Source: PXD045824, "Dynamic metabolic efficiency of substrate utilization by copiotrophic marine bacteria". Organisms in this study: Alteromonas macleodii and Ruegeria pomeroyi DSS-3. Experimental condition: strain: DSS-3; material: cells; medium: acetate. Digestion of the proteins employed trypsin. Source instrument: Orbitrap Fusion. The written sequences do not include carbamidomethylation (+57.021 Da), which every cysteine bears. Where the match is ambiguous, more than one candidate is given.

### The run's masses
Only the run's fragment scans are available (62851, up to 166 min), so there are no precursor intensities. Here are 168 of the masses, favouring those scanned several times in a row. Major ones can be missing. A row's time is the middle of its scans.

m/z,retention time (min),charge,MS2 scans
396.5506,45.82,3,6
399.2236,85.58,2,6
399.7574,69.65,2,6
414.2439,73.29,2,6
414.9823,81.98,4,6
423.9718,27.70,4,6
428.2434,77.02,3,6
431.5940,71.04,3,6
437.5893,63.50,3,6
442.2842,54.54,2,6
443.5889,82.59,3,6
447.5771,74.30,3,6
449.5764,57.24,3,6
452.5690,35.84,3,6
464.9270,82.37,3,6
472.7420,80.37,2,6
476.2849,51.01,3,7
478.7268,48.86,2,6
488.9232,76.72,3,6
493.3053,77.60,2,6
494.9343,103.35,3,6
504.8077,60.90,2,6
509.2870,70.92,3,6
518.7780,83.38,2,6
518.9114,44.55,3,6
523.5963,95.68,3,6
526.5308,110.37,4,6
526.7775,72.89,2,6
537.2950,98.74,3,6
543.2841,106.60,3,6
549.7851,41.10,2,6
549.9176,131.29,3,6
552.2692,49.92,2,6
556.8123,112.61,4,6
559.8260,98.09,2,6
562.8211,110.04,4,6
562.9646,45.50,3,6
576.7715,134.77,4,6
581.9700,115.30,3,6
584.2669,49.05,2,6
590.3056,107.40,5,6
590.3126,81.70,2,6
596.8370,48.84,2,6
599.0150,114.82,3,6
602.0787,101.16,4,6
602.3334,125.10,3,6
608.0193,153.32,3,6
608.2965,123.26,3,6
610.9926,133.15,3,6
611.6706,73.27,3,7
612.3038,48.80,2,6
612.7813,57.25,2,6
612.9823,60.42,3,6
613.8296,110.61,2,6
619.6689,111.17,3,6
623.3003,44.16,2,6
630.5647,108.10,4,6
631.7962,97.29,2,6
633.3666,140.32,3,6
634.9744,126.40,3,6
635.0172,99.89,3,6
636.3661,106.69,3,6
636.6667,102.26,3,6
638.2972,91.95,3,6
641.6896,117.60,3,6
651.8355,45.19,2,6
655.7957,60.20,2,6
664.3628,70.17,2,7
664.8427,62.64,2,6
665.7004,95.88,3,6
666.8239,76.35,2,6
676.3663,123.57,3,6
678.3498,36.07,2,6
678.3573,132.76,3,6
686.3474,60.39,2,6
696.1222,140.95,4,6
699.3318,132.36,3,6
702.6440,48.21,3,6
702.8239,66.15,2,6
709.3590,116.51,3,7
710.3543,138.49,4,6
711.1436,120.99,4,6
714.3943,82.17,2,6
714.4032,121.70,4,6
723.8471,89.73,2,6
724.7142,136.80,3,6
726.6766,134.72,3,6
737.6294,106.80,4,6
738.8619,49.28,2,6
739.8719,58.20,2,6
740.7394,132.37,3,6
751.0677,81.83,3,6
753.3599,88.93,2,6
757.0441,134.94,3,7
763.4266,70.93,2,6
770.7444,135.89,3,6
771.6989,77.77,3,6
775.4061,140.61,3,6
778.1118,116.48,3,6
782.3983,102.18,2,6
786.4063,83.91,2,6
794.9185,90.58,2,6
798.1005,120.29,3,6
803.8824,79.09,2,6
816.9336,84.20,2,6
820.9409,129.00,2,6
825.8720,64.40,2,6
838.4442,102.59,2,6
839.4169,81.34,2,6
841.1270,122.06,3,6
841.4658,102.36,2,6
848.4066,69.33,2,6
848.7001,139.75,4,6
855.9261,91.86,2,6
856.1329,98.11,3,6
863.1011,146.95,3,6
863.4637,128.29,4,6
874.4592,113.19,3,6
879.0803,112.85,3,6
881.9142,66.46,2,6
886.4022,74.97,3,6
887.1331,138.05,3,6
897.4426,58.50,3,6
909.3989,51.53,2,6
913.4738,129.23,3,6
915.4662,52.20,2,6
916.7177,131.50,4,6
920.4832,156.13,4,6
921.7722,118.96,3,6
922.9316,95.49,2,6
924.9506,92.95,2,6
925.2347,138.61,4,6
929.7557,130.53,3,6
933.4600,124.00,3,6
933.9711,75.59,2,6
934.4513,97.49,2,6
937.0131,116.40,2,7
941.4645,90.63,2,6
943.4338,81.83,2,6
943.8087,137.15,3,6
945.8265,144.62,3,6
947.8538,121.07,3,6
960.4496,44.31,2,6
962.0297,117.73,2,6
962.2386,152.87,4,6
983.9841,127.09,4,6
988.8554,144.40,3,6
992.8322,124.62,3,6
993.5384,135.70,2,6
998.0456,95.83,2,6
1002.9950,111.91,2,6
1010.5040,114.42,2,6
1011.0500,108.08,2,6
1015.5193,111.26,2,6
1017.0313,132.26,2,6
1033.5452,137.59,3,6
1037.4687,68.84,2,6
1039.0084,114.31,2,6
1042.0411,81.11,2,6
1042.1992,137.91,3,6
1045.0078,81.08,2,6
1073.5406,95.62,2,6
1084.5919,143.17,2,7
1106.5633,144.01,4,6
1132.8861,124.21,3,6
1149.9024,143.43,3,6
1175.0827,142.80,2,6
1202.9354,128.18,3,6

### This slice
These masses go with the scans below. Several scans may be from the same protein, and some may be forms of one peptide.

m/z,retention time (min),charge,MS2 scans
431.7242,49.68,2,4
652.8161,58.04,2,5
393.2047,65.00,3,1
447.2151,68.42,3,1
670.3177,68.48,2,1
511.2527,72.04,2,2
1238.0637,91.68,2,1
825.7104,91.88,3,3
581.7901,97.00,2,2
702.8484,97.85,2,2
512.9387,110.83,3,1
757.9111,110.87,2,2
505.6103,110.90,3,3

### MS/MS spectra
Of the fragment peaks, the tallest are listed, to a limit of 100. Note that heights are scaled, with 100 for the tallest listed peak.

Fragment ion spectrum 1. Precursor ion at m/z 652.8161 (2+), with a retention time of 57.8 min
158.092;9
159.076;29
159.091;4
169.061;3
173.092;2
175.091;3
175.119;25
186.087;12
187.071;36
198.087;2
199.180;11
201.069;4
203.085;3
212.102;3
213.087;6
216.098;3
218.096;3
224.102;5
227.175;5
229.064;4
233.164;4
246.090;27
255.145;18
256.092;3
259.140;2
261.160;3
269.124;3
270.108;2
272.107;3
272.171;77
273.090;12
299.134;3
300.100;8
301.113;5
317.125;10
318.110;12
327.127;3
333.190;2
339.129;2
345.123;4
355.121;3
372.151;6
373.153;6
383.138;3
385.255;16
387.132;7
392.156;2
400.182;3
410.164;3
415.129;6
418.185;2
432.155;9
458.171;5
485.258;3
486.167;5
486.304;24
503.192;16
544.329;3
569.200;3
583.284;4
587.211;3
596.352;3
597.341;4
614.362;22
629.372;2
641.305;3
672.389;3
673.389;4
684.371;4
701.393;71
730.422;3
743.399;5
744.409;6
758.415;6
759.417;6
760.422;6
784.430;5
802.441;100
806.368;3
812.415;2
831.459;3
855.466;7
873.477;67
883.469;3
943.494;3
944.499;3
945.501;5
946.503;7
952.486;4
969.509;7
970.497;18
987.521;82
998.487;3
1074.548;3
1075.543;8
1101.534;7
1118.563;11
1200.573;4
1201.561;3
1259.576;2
Marked peaks: 175.12 is y1 +R; 272.17 is y2 +P; 385.26 is y3 +L; 486.30 is y4 +T; 614.36 is y5 +Q; 701.39 is y6 +S; 802.44 is y7 +T; 873.48 is y8 +A; 987.52 is y9 +N; 1118.56 is y10 +M; 187.07 is b2 +DA; 318.11 is b3 +M; 432.16 is b4 +N; 503.19 is b5 +A; 158.09 is y1-NH3; 255.15 is y2-NH3; 596.35 is y5-H2O; 597.34 is y5-NH3; 684.37 is y6-NH3; 784.43 is y7-H2O; 855.47 is y8-H2O; 969.51 is y9-H2O; 970.50 is y9-NH3; 485.26 is y9-H2O++; 1101.53 is y10-NH3; 169.06 is b2-H2O; 300.10 is b3-H2O; 415.13 is b4-NH3; 486.17 is b5-NH3; 587.21 is b6-NH3; 159.08 is a2; 173.09 is internal AT; 175.09 is internal AM-CO; 186.09 is internal NA; 198.09 is internal SQ-H2O; 203.09 is internal AM; 216.10 is internal SQ; 218.10 is internal MN-CO; 246.09 is internal MN; 317.13 is internal AMN
Best hit: DAMNATSQTLPR
Estimated probability: 0.99
Not ruled out: none

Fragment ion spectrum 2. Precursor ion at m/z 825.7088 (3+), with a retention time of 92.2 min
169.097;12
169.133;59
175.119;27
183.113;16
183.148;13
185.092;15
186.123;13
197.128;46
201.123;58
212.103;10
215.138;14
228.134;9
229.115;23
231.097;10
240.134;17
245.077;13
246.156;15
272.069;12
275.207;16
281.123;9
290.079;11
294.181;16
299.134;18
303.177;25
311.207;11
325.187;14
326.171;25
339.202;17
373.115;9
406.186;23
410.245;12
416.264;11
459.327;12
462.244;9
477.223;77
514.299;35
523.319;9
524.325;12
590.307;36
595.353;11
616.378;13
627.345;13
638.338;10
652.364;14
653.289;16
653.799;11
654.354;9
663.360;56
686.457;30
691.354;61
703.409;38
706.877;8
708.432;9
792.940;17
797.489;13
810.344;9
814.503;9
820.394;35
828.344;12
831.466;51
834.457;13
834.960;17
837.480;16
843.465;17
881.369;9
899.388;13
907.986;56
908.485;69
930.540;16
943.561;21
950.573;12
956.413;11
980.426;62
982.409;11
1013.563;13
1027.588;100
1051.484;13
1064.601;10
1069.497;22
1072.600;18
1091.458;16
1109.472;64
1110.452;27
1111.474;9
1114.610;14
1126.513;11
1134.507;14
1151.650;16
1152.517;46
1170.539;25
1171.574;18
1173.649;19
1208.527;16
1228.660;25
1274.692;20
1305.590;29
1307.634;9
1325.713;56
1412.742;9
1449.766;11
Marked peaks: 175.12 is y1 +R; 246.16 is y2 +A; 406.19 is y3 +C; 477.22 is y4 +A; 590.31 is y5 +I; 691.35 is y6 +T; 820.39 is y7 +E; 980.43 is y8 +C; 1109.47 is y9 +E; 1208.53 is y10 +V; 1305.59 is y11 +P; 229.12 is b2 +EV; 828.34 is b7; 899.39 is b8 +A; 956.41 is b9 +G; 1069.50 is b10 +L; 1170.54 is b11 +T; 1091.46 is y9-H2O; 810.34 is b7-H2O; 881.37 is b8-H2O; 1051.48 is b10-H2O; 1152.52 is b11-H2O; 201.12 is a2; 326.17 is internal PVE
Best hit: EVDEFAHAGLTPVECETIACAR
Estimated probability: 0.90
Not ruled out: none
Apparently also in the isolation window: GKPAAVALEINSPGGSPVQSSLIGAR (3+, m/z 826.12): 186.12 is b2; 303.18 is y3; 416.26 is y4; 595.35 is b7; 616.38 is y6; 703.41 is y7; 831.47 is y8; 837.48 is b9; 930.54 is y9; 1027.59 is y10; 1064.60 is b11; 1228.66 is y13; 1325.71 is y14; 1412.74 is y15; 1449.77 is b16

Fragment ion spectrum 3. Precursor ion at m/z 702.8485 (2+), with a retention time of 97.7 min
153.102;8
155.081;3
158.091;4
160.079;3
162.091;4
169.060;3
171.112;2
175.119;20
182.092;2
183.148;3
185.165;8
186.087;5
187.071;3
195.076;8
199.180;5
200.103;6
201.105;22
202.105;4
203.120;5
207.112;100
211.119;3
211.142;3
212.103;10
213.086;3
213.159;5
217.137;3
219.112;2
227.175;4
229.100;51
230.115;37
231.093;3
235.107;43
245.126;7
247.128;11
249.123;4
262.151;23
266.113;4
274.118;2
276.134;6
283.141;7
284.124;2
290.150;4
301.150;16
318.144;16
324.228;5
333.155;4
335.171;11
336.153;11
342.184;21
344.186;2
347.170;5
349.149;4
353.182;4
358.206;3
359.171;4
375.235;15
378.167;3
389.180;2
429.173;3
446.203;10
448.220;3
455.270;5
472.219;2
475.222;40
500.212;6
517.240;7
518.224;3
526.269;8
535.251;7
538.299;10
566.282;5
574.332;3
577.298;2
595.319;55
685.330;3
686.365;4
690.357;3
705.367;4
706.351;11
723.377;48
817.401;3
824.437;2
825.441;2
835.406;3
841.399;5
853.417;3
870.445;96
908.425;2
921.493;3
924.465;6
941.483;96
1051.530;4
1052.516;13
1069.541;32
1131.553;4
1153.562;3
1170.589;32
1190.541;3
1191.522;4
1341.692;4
Marked peaks: 175.12 is y1 +R; 262.15 is y2 +S; 375.24 is y3 +I; 538.30 is y4 +Y; 595.32 is y5 +G; 723.38 is y6 +Q; 870.45 is y7 +F; 941.48 is y8 +A; 1069.54 is y9 +Q; 1170.59 is y10 +T; 235.11 is b2 +SF; 336.15 is b3 +T; 535.25 is b5 +QA; 158.09 is y1-NH3; 245.13 is y2-NH3; 358.21 is y3-NH3; 705.37 is y6-H2O; 706.35 is y6-NH3; 853.42 is y7-NH3; 924.47 is y8-NH3; 1051.53 is y9-H2O; 1052.52 is y9-NH3; 526.27 is y9-H2O++; 1153.56 is y10-NH3; 318.14 is b3-H2O; 446.20 is b4-H2O; 517.24 is b5-H2O; 518.22 is b5-NH3; 207.11 is a2; 186.09 is internal QG; 200.10 is internal QA; 212.10 is internal TQ-H2O; 219.11 is internal AF; 230.12 is internal TQ; 249.12 is internal FT; 276.13 is internal FQ; 283.14 is internal TQA-H2O; 301.15 is internal TQA; 333.16 is internal FQG; 347.17 is internal QAF; 349.15 is internal QGY; 448.22 is internal FTQA
Best hit: SFTQAFQGYISR
Estimated probability: 0.99
Not ruled out: none

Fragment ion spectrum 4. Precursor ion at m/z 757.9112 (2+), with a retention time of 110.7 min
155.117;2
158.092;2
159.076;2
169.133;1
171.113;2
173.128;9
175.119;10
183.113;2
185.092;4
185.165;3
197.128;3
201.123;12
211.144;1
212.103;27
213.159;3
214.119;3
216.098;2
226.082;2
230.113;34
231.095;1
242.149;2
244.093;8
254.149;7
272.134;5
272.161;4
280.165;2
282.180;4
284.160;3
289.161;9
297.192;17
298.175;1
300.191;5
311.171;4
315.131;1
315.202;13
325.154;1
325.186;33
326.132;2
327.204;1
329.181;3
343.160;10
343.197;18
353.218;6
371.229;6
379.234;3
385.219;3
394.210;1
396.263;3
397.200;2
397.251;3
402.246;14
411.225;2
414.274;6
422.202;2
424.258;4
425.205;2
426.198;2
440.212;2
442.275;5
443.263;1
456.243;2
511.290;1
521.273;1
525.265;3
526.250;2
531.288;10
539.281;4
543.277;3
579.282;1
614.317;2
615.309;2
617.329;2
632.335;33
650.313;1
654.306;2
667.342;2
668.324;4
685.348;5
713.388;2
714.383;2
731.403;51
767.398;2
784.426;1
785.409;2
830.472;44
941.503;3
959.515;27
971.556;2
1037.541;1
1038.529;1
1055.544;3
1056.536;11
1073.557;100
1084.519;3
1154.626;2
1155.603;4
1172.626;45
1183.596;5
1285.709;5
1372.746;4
Marked peaks: 175.12 is y1 +R; 289.16 is y2 +N; 402.25 is y3 +I; 531.29 is y4 +E; 632.34 is y5 +T; 731.40 is y6 +V; 830.47 is y7 +V; 959.52 is y8 +E; 1073.56 is y9 +N; 1172.63 is y10 +V; 1285.71 is y11 +L; 1372.75 is y12 +S; 230.11 is b3 +AAS; 343.20 is b4 +L; 685.35 is b7 +VNE; 784.43 is b8 +V; 158.09 is y1-NH3; 272.13 is y2-NH3; 385.22 is y3-NH3; 615.31 is y5-NH3; 713.39 is y6-H2O; 714.38 is y6-NH3; 941.50 is y8-H2O; 1055.54 is y9-H2O; 1056.54 is y9-NH3; 1154.63 is y10-H2O; 1155.60 is y10-NH3; 212.10 is b3-H2O; 325.19 is b4-H2O; 424.26 is b5-H2O; 539.28 is b6-NH3; 667.34 is b7-H2O; 668.32 is b7-NH3; 767.40 is b8-NH3; 315.20 is a4; 159.08 is internal AS; 173.13 is internal SL-CO; 183.11 is internal SL-H2O; 185.17 is internal LV-CO; 201.12 is internal SL; 213.16 is internal LV; 214.12 is internal VN; 216.10 is internal NE-CO; 226.08 is internal NE-H2O; 231.10 is internal TE; 244.09 is internal NE; 254.15 is internal ASL-H2O; 272.16 is internal ASL; 282.18 is internal SLV-H2O; 300.19 is internal SLV; 327.20 is internal LVN; 343.16 is internal VNE; 371.23 is internal ASLV; 456.24 is internal LVNE
Best hit: AASLVNEVVTEINR
Estimated probability: 0.99
Not ruled out: none

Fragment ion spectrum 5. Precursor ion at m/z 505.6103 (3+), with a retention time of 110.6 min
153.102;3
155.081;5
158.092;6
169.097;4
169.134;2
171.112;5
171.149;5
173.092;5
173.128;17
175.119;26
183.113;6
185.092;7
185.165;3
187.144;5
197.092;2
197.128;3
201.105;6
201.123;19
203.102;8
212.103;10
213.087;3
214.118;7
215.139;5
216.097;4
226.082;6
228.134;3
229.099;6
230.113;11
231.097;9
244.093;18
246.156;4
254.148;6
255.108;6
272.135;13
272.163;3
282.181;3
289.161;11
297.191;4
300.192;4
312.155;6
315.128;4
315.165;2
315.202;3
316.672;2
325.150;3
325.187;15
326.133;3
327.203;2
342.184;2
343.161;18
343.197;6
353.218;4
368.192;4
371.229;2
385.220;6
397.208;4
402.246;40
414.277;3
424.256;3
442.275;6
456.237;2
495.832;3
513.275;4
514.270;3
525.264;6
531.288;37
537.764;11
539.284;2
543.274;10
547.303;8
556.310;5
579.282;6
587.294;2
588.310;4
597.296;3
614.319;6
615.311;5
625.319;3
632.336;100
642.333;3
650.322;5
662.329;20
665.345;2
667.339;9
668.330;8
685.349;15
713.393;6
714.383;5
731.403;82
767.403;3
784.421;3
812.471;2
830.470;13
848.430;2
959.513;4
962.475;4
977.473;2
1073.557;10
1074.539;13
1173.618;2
Same neutral mass as scan 4, in a different charge state and at about the same time. The peaks in common include that scan's y2, y3, y4, y5, y6, y7, y8 and y9.
Marked peaks: 175.12 is y1 +R; 289.16 is y2 +N; 402.25 is y3 +I; 531.29 is y4 +E; 632.34 is y5 +T; 316.67 is y5++; 731.40 is y6 +V; 830.47 is y7 +V; 959.51 is y8 +E; 1073.56 is y9 +N; 230.11 is b3 +AAS; 343.20 is b4 +L; 556.31 is b6 +VN; 685.35 is b7 +E; 784.42 is b8 +V; 158.09 is y1-NH3; 272.14 is y2-NH3; 385.22 is y3-NH3; 513.28 is y4-H2O; 614.32 is y5-H2O; 615.31 is y5-NH3; 713.39 is y6-H2O; 714.38 is y6-NH3; 212.10 is b3-H2O; 325.19 is b4-H2O; 424.26 is b5-H2O; 539.28 is b6-NH3; 667.34 is b7-H2O; 668.33 is b7-NH3; 315.20 is a4; 173.13 is internal SL-CO; 183.11 is internal SL-H2O; 201.12 is internal SL; 203.10 is internal TE-CO; 213.09 is internal TE-H2O; 214.12 is internal VN; 216.10 is internal NE-CO; 226.08 is internal NE-H2O; 228.13 is internal IN; 231.10 is internal TE; 244.09 is internal NE; 254.15 is internal ASL-H2O; 272.16 is internal ASL; 282.18 is internal SLV-H2O; 300.19 is internal SLV; 325.15 is internal VNE-H2O; 327.20 is internal LVN; 343.16 is internal VNE; 371.23 is internal ASLV
Best hit: AASLVNEVVTEINR
Estimated probability: 0.99
Not ruled out: none
Apparently also in the isolation window: LTPMINSVDQMLR (3+, m/z 506.60): 215.14 is b2; 547.30 is y4; 662.33 is y5; 848.43 is y7; 962.48 is y8

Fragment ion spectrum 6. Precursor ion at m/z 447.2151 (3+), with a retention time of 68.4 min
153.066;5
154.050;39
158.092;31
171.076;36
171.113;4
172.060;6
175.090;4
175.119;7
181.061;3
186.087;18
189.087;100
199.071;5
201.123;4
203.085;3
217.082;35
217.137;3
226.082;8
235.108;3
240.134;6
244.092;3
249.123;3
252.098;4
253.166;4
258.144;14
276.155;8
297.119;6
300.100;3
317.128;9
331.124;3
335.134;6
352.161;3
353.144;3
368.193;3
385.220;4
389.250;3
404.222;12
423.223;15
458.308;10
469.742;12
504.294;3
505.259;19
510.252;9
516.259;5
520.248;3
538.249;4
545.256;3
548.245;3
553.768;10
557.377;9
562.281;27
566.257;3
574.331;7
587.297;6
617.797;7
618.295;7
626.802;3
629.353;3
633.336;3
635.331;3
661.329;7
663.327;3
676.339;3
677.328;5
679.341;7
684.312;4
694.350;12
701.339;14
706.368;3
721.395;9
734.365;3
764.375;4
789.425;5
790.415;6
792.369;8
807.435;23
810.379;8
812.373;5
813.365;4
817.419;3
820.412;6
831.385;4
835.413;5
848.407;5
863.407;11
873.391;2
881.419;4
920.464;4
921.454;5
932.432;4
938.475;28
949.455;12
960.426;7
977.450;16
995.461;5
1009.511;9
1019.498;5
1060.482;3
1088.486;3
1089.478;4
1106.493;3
Marked peaks: 276.16 is y2 +EK; 423.22 is y3 +F; 538.25 is y4 +D; 694.35 is y5 +R; 807.44 is y6 +I; 404.22 is y6++; 938.48 is y7 +M; 469.74 is y7++; 1009.51 is y8 +A; 505.26 is y8++; 562.28 is y9++ +N; 626.80 is y10++ +E; 217.08 is b2 +SE; 331.12 is b3 +N; 258.14 is y2-H2O; 676.34 is y5-H2O; 677.33 is y5-NH3; 789.43 is y6-H2O; 790.42 is y6-NH3; 920.46 is y7-H2O; 921.45 is y7-NH3; 553.77 is y9-NH3++; 617.80 is y10-H2O++; 618.30 is y10-NH3++; 199.07 is b2-H2O; 189.09 is a2; 158.09 is internal NA-CO; 175.09 is internal AM-CO; 186.09 is internal NA; 203.09 is internal AM; 226.08 is internal EN-H2O; 244.09 is internal EN; 317.13 is internal NAM; 385.22 is internal IRD; 516.26 is internal MIRD; 548.25 is internal RDFE
Best hit: SENAMIRDFEK
Estimated probability: 0.99
Not ruled out: none

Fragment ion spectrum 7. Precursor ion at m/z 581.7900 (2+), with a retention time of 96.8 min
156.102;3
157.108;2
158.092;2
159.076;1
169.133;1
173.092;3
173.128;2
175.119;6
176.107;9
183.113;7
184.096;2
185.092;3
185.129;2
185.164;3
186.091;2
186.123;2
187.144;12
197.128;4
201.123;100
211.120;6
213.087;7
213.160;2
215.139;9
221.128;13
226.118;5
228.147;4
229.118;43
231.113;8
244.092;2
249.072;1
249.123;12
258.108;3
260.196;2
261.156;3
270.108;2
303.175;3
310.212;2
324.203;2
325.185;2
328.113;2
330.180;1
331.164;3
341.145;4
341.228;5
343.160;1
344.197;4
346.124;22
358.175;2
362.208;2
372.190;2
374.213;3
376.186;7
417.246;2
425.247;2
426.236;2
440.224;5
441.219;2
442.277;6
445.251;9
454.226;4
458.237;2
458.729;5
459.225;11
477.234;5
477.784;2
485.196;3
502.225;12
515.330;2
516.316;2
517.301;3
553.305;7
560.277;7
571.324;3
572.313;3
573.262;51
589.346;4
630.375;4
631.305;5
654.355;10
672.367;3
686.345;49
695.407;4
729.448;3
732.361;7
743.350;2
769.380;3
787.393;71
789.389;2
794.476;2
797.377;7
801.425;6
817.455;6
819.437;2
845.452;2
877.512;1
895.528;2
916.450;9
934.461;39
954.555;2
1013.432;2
Marked peaks: 249.07 is y2 +DD; 346.12 is y3 +P; 502.23 is y4 +R; 573.26 is y5 +A; 686.35 is y6 +L; 787.39 is y7 +T; 934.46 is y8 +F; 229.12 is b2 +DL; 376.19 is b3 +F; 477.23 is b4 +T; 817.46 is b7 +LAR; 328.11 is y3-H2O; 485.20 is y4-NH3; 769.38 is y7-H2O; 916.45 is y8-H2O; 458.73 is y8-H2O++; 358.18 is b3-H2O; 459.23 is b4-H2O; 201.12 is a2; 185.09 is internal PD-CO; 185.13 is internal LA; 187.14 is internal TL-CO; 197.13 is internal TL-H2O; 213.09 is internal PD; 215.14 is internal TL; 221.13 is internal FT-CO; 228.15 is internal AR; 231.11 is internal FT-H2O; 249.12 is internal FT; 341.23 is internal LAR; 344.20 is internal LFT-H2O; 362.21 is internal LFT; 440.22 is internal ARPD; 442.28 is internal TLAR
Best hit: DLFTLARPDD
Estimated probability: 0.99
Not ruled out: none
Apparently also in the isolation window: KLPDGALVTLTADAAAGR (3+, m/z 580.66): 175.12 is y1; 303.18 is y3; 374.21 is y4; 445.25 is y5; 560.28 is y6; 695.41 is b7; 732.36 is y8; 794.48 is b8; 845.45 is y9; 895.53 is b9

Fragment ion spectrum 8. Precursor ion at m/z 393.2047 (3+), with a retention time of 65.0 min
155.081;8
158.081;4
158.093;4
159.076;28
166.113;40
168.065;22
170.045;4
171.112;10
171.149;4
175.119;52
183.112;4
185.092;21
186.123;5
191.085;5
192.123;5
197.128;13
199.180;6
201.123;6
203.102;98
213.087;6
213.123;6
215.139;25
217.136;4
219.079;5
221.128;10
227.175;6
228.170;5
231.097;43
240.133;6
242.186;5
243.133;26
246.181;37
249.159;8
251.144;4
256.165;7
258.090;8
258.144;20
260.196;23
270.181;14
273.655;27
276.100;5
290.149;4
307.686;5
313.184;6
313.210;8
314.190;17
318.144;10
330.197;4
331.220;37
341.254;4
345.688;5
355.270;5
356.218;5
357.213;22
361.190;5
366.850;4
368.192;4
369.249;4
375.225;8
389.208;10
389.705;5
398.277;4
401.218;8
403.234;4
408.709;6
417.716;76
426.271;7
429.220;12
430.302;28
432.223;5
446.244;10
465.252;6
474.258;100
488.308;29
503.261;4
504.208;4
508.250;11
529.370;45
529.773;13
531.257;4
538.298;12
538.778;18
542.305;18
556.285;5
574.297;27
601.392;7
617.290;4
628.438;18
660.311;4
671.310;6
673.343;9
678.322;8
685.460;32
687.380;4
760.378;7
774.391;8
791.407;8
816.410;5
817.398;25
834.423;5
Marked peaks: 175.12 is y1 +R; 331.22 is y2 +R; 166.11 is y2++; 446.24 is y3 +D; 345.69 is y5++ +ML; 389.21 is y6++ +S; 834.42 is y7 +G; 417.72 is y7++; 474.26 is y8++ +I; 538.78 is y9++ +E; 231.10 is b2 +TE; 158.09 is y1-NH3; 313.21 is y2-H2O; 314.19 is y2-NH3; 429.22 is y3-NH3; 542.31 is y4-NH3; 673.34 is y5-NH3; 760.38 is y6-NH3; 816.41 is y7-H2O; 817.40 is y7-NH3; 408.71 is y7-H2O++; 465.25 is y8-H2O++; 529.77 is y9-H2O++; 213.09 is b2-H2O; 203.10 is a2; 171.11 is internal IG; 191.09 is internal SM-CO; 215.14 is internal EI-CO; 219.08 is internal SM; 243.13 is internal EI; 258.09 is internal GSM-H2O; 276.10 is internal GSM
Best hit: TEIGSMLDRR
Estimated probability: 0.99
Not ruled out: none
Apparently also in the isolation window: TGVVGIIK (2+, m/z 393.76): 159.08 is b2; 258.14 is b3; 260.20 is y2; 357.21 is b4; 430.30 is y4; 529.37 is y5; 628.44 is y6; 685.46 is y7

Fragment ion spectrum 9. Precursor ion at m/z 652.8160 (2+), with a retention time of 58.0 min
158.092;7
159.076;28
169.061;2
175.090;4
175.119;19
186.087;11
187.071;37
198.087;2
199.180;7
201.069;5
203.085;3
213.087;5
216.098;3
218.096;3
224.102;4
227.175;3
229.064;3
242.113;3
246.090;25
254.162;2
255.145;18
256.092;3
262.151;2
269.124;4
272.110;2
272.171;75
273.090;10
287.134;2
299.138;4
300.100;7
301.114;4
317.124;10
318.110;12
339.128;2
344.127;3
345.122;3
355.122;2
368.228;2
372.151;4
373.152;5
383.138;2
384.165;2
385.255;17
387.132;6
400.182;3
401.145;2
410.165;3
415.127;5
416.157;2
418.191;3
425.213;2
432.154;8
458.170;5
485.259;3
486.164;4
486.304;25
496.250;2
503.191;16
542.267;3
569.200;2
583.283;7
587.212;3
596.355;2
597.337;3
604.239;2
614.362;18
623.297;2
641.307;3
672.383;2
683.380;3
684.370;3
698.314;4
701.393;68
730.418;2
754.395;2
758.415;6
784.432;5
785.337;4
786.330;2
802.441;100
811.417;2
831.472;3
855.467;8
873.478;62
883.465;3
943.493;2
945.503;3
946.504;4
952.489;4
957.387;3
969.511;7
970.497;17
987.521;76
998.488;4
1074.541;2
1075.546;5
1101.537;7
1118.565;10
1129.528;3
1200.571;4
Same precursor as scan 1 and at about the same time. Recurring here: that scan's y3, y4, y5, y6, y7, y8, y9 and y10.
Marked peaks: 175.12 is y1 +R; 272.17 is y2 +P; 385.26 is y3 +L; 486.30 is y4 +T; 614.36 is y5 +Q; 701.39 is y6 +S; 802.44 is y7 +T; 873.48 is y8 +A; 987.52 is y9 +N; 1118.57 is y10 +M; 187.07 is b2 +DA; 318.11 is b3 +M; 432.15 is b4 +N; 503.19 is b5 +A; 604.24 is b6 +T; 158.09 is y1-NH3; 254.16 is y2-H2O; 255.15 is y2-NH3; 368.23 is y3-NH3; 596.36 is y5-H2O; 597.34 is y5-NH3; 683.38 is y6-H2O; 684.37 is y6-NH3; 784.43 is y7-H2O; 855.47 is y8-H2O; 969.51 is y9-H2O; 970.50 is y9-NH3; 485.26 is y9-H2O++; 1101.54 is y10-NH3; 169.06 is b2-H2O; 300.10 is b3-H2O; 415.13 is b4-NH3; 486.16 is b5-NH3; 587.21 is b6-NH3; 159.08 is a2; 175.09 is internal AM-CO; 186.09 is internal NA; 198.09 is internal SQ-H2O; 203.09 is internal AM; 216.10 is internal SQ; 218.10 is internal MN-CO; 246.09 is internal MN; 269.12 is internal NAT-H2O; 287.13 is internal NAT; 418.19 is internal TSQT
Best hit: DAMNATSQTLPR
Estimated probability: 0.99
Not ruled out: none

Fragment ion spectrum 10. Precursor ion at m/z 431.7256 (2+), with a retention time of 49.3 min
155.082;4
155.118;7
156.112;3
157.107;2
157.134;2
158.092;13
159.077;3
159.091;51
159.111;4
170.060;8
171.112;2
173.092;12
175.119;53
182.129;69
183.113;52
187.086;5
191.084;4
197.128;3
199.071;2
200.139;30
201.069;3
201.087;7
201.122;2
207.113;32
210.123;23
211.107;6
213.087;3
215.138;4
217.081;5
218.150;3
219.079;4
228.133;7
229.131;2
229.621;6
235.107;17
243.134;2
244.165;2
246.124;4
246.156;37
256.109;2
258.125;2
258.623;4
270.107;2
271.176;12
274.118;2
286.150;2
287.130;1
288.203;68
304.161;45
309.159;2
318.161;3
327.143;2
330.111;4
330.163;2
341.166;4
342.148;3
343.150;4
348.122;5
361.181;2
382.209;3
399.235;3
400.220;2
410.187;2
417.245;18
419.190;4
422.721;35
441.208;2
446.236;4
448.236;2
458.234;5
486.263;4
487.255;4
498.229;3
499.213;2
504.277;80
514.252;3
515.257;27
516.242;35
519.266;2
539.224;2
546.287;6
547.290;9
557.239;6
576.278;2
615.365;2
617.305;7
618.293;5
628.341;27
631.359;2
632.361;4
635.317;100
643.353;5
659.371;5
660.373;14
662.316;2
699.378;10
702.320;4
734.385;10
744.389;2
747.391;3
Marked peaks: 175.12 is y1 +R; 246.16 is y2 +A; 361.18 is y3 +D; 458.23 is y4 +P; 229.62 is y4++; 515.26 is y5 +G; 628.34 is y6 +L; 699.38 is y7 +A; 235.11 is b2 +YA; 157.11 is y1-H2O; 158.09 is y1-NH3; 229.13 is y2-NH3; 441.21 is y4-NH3; 498.23 is y5-NH3; 207.11 is a2; 422.72 is p-H2O++; 270.11 is internal GPD
Best hit: YALGPDAR
Estimated probability: 0.99
Not ruled out: none
Apparently also in the isolation window: QVMSELR (2+, m/z 431.73): 228.13 is b2; 288.20 is y2; 417.25 is y3; 504.28 is y4; 635.32 is y5; 734.39 is y6

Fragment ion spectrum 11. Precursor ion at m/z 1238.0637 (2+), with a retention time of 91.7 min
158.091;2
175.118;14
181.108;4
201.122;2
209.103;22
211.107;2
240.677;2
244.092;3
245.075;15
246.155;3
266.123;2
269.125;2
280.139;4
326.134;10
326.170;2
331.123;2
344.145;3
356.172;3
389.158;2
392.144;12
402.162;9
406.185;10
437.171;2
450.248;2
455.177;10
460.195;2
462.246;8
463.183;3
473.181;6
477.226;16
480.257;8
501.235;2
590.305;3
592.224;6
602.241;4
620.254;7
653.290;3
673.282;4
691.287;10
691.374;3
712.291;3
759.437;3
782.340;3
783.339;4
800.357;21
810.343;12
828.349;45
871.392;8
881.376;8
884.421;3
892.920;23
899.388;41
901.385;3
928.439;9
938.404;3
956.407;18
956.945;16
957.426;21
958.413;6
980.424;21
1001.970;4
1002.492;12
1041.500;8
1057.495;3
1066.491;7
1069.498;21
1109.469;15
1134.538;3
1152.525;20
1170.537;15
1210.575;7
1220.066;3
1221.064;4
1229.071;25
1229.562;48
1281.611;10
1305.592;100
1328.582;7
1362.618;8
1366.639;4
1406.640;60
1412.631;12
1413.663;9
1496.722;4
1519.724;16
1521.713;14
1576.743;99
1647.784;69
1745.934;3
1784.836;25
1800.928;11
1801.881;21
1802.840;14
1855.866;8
Same neutral mass as scan 2, in a different charge state and at about the same time. Recurring here: that scan's y1, y2, y3, y4, y5, y8, y9 and y11.
Marked peaks: 175.12 is y1 +R; 246.16 is y2 +A; 406.19 is y3 +C; 477.23 is y4 +A; 590.31 is y5 +I; 980.42 is y8 +CET; 1109.47 is y9 +E; 1305.59 is y11 +PV; 653.29 is y11++; 1406.64 is y12 +T; 1519.72 is y13 +L; 1576.74 is y14 +G; 1647.78 is y15 +A; 1784.84 is y16 +H; 892.92 is y16++; 1855.87 is y17 +A; 928.44 is y17++; 1001.97 is y18++ +F; 1066.49 is y19++ +E; 344.15 is b3 +EVD; 473.18 is b4 +E; 620.25 is b5 +F; 691.29 is b6 +A; 828.35 is b7 +H; 899.39 is b8 +A; 956.41 is b9 +G; 1069.50 is b10 +L; 1170.54 is b11 +T; 158.09 is y1-NH3; 389.16 is y3-NH3; 460.20 is y4-NH3; 1057.50 is y19-H2O++; 211.11 is b2-H2O; 326.13 is b3-H2O; 455.18 is b4-H2O; 602.24 is b5-H2O; 673.28 is b6-H2O; 810.34 is b7-H2O; 881.38 is b8-H2O; 938.40 is b9-H2O; 1152.53 is b11-H2O; 201.12 is a2; 800.36 is a7; 871.39 is a8; 1041.50 is a10; 1229.07 is p-H2O++; 1229.56 is p-NH3++; 181.11 is internal AH-CO; 209.10 is internal AH; 245.08 is internal DE; 266.12 is internal HAG; 280.14 is internal AHA; 326.17 is internal PVE; 356.17 is internal FAH; 392.14 is internal DEF; 463.18 is internal DEFA
Best hit: EVDEFAHAGLTPVECETIACAR
Estimated probability: 0.99
Not ruled out: none

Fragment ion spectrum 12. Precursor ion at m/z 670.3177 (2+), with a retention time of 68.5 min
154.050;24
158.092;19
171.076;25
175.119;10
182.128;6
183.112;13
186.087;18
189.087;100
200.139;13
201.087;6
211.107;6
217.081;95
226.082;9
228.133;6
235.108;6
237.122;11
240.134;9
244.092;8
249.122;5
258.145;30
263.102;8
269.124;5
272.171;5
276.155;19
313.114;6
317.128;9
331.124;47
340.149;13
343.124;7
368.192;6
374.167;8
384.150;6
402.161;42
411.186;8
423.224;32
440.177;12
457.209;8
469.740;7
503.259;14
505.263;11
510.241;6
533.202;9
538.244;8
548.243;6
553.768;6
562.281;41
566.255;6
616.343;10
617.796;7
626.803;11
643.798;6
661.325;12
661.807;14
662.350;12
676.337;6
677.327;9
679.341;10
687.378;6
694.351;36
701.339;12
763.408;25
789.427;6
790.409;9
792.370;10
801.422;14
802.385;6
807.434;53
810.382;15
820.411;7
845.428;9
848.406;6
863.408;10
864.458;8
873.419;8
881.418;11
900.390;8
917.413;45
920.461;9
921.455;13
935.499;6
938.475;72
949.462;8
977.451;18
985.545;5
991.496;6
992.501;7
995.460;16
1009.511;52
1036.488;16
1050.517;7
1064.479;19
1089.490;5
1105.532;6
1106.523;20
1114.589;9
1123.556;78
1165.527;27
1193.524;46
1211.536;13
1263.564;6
Same neutral mass as scan 6, at another charge and at about the same time. The peaks in common include that scan's y5, y6, y7, y7++, y8, y8++, y9++ and y10++.
Marked peaks: 276.16 is y2 +EK; 423.22 is y3 +F; 694.35 is y5 +RD; 807.43 is y6 +I; 938.48 is y7 +M; 469.74 is y7++; 1009.51 is y8 +A; 505.26 is y8++; 1123.56 is y9 +N; 562.28 is y9++; 626.80 is y10++ +E; 217.08 is b2 +SE; 331.12 is b3 +N; 402.16 is b4 +A; 533.20 is b5 +M; 802.39 is b7 +IR; 917.41 is b8 +D; 1064.48 is b9 +F; 1193.52 is b10 +E; 258.15 is y2-H2O; 676.34 is y5-H2O; 677.33 is y5-NH3; 789.43 is y6-H2O; 790.41 is y6-NH3; 920.46 is y7-H2O; 921.46 is y7-NH3; 991.50 is y8-H2O; 1106.52 is y9-NH3; 553.77 is y9-NH3++; 617.80 is y10-H2O++; 313.11 is b3-H2O; 384.15 is b4-H2O; 900.39 is b8-NH3; 189.09 is a2; 374.17 is a4; 1036.49 is a9; 1165.53 is a10; 661.81 is p-NH3++; 158.09 is internal NA-CO; 186.09 is internal NA; 226.08 is internal EN-H2O; 235.11 is internal DF-CO; 244.09 is internal EN; 263.10 is internal DF; 317.13 is internal NAM; 548.24 is internal RDFE
Best hit: SENAMIRDFEK
Estimated probability: 0.99
Not ruled out: none

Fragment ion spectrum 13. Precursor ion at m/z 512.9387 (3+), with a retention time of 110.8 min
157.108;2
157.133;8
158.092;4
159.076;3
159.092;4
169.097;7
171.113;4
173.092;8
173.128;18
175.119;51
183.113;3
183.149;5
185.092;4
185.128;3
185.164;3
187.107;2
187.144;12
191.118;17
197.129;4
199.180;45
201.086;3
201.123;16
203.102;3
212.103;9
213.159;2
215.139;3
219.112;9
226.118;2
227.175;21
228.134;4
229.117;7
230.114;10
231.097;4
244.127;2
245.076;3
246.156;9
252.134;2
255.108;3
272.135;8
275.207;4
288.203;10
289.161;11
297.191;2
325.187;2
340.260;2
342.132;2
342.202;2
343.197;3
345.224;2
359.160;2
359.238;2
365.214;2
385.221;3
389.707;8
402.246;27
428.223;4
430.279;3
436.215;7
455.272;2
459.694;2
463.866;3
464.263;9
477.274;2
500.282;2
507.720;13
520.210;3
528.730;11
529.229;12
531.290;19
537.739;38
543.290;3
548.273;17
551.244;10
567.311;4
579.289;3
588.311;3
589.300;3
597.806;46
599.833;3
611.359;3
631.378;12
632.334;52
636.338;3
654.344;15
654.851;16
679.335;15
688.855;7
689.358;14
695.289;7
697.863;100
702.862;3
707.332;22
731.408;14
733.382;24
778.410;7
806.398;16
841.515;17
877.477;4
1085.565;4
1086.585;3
Relative to scan 5, the neutral mass is about 21.99 Da heavier. The peaks in common include scan 5's b3, b4, y1, y2, y3, y4, y5 and y6. Shifted by that mass: scan 5's b7 to 707.33, b8 to 806.40.
Marked peaks: 175.12 is y1 +R; 289.16 is y2 +N; 402.25 is y3 +I; 531.29 is y4 +E; 632.33 is y5 +T; 731.41 is y6 +V; 548.27 is y9++ +NE[+21.9819]V; 597.81 is y10++ +V; 654.34 is y11++ +L; 697.86 is y12++ +S; 733.38 is y13++ +A; 230.11 is b3 +AAS; 343.20 is b4 +L; 707.33 is b7 +VNE[+21.9819]; 806.40 is b8 +V; 157.11 is y1-H2O; 158.09 is y1-NH3; 272.14 is y2-NH3; 385.22 is y3-NH3; 688.86 is y12-H2O++; 212.10 is b3-H2O; 325.19 is b4-H2O; 679.34 is a7; 778.41 is a8; 159.08 is internal AS; 173.13 is internal SL-CO; 183.11 is internal SL-H2O; 185.16 is internal LV-CO; 201.12 is internal SL; 203.10 is internal TE-CO; 213.16 is internal LV; 228.13 is internal IN; 231.10 is internal TE; 654.85 is y11++ M+1
Best hit: AASLVNEVVTEINR, carrying a sodium ion in place of a proton (+21.982 Da) at an undetermined site
Estimated probability: 0.90
Not ruled out: none

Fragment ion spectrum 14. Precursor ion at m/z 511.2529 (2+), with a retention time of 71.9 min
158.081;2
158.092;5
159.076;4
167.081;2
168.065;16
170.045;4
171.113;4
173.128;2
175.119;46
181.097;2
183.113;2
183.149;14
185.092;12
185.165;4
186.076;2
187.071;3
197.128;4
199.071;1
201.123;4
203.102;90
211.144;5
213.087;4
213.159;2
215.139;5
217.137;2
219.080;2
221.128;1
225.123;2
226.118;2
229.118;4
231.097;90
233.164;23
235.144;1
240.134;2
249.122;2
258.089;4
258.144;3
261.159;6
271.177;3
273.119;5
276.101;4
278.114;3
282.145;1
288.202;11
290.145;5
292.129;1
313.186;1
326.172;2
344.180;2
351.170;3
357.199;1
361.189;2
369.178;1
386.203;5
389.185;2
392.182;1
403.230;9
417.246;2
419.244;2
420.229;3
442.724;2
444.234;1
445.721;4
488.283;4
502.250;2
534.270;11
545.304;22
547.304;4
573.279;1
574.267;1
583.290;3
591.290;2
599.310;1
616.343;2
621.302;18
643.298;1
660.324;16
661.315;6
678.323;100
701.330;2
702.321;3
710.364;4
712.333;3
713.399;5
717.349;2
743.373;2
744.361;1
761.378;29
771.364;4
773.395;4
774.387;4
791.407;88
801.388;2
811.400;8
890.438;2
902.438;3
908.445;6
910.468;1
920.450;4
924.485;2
Relative to scan 8, the neutral mass is about 156.10 Da lighter. The peaks in common include scan 8's b2 and y1. Moved by the same mass: that scan's y3 to 290.15 (y2 here), y7 to 678.32 (y6 here).
Marked peaks: 175.12 is y1 +R; 290.15 is y2 +D; 403.23 is y3 +L; 534.27 is y4 +M; 621.30 is y5 +S; 678.32 is y6 +G; 791.41 is y7 +I; 920.45 is y8 +E; 231.10 is b2 +TE; 344.18 is b3 +I; 158.09 is y1-NH3; 273.12 is y2-NH3; 386.20 is y3-NH3; 773.40 is y7-H2O; 774.39 is y7-NH3; 902.44 is y8-H2O; 213.09 is b2-H2O; 326.17 is b3-H2O; 203.10 is a2; 502.25 is p-H2O++; 171.11 is internal IG; 201.12 is internal LD-CO; 219.08 is internal SM; 229.12 is internal LD; 240.13 is internal IGS-H2O; 258.09 is internal GSM-H2O; 258.14 is internal IGS; 276.10 is internal GSM; 389.19 is internal IGSM
Best hit: TEIGSMLDR
Estimated probability: 0.99
Not ruled out: none
Apparently also in the isolation window: LFTDGAELR (2+, m/z 511.27): 261.16 is b2; 288.20 is y2; 417.25 is y3; 488.28 is y4; 545.30 is y5; 761.38 is y7; 908.45 is y8

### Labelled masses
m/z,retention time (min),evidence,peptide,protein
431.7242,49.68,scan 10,YALGPDAR,Toluene tolerance family protein (Q5LM38)
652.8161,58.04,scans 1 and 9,DAMNATSQTLPR,Flavin reductase like domain-containing protein (Q5LNZ6)
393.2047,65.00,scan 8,TEIGSMLDRR,Toluene tolerance family protein (Q5LM38)
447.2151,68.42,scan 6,SENAMIRDFEK,Toluene tolerance family protein (Q5LM38)
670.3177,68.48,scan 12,SENAMIRDFEK,Toluene tolerance family protein (Q5LM38)
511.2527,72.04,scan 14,TEIGSMLDR,Toluene tolerance family protein (Q5LM38)
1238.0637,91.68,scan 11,EVDEFAHAGLTPVECETIACAR,Flavin reductase like domain-containing protein (Q5LNZ6)
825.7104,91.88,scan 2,EVDEFAHAGLTPVECETIACAR,Flavin reductase like domain-containing protein (Q5LNZ6)
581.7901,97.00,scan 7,DLFTLARPDD,Flavin reductase like domain-containing protein (Q5LNZ6)
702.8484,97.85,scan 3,SFTQAFQGYISR,Toluene tolerance family protein (Q5LM38)
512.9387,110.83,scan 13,AASLVNEVVTEINR with a sodium ion in place of a proton (+21.982 Da); the site is not settled,Toluene tolerance family protein (Q5LM38)
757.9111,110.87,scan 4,AASLVNEVVTEINR,Toluene tolerance family protein (Q5LM38)
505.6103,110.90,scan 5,AASLVNEVVTEINR,Toluene tolerance family protein (Q5LM38)

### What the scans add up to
- Scans 1, 2, 7, 9 and 11: 3 peptides of Flavin reductase like domain-containing protein (SPO3056, Q5LNZ6). These scans cover residues 93-126 and 192-201 of its 201 residues.
- Scans 3, 4, 5, 6, 8, 10, 12, 13 and 14: 6 peptides of Toluene tolerance family protein (SPO3726, Q5LM38). These scans cover residues 36-49, 56-66, 80-87, 96-107 and 178-187 of its 202 residues.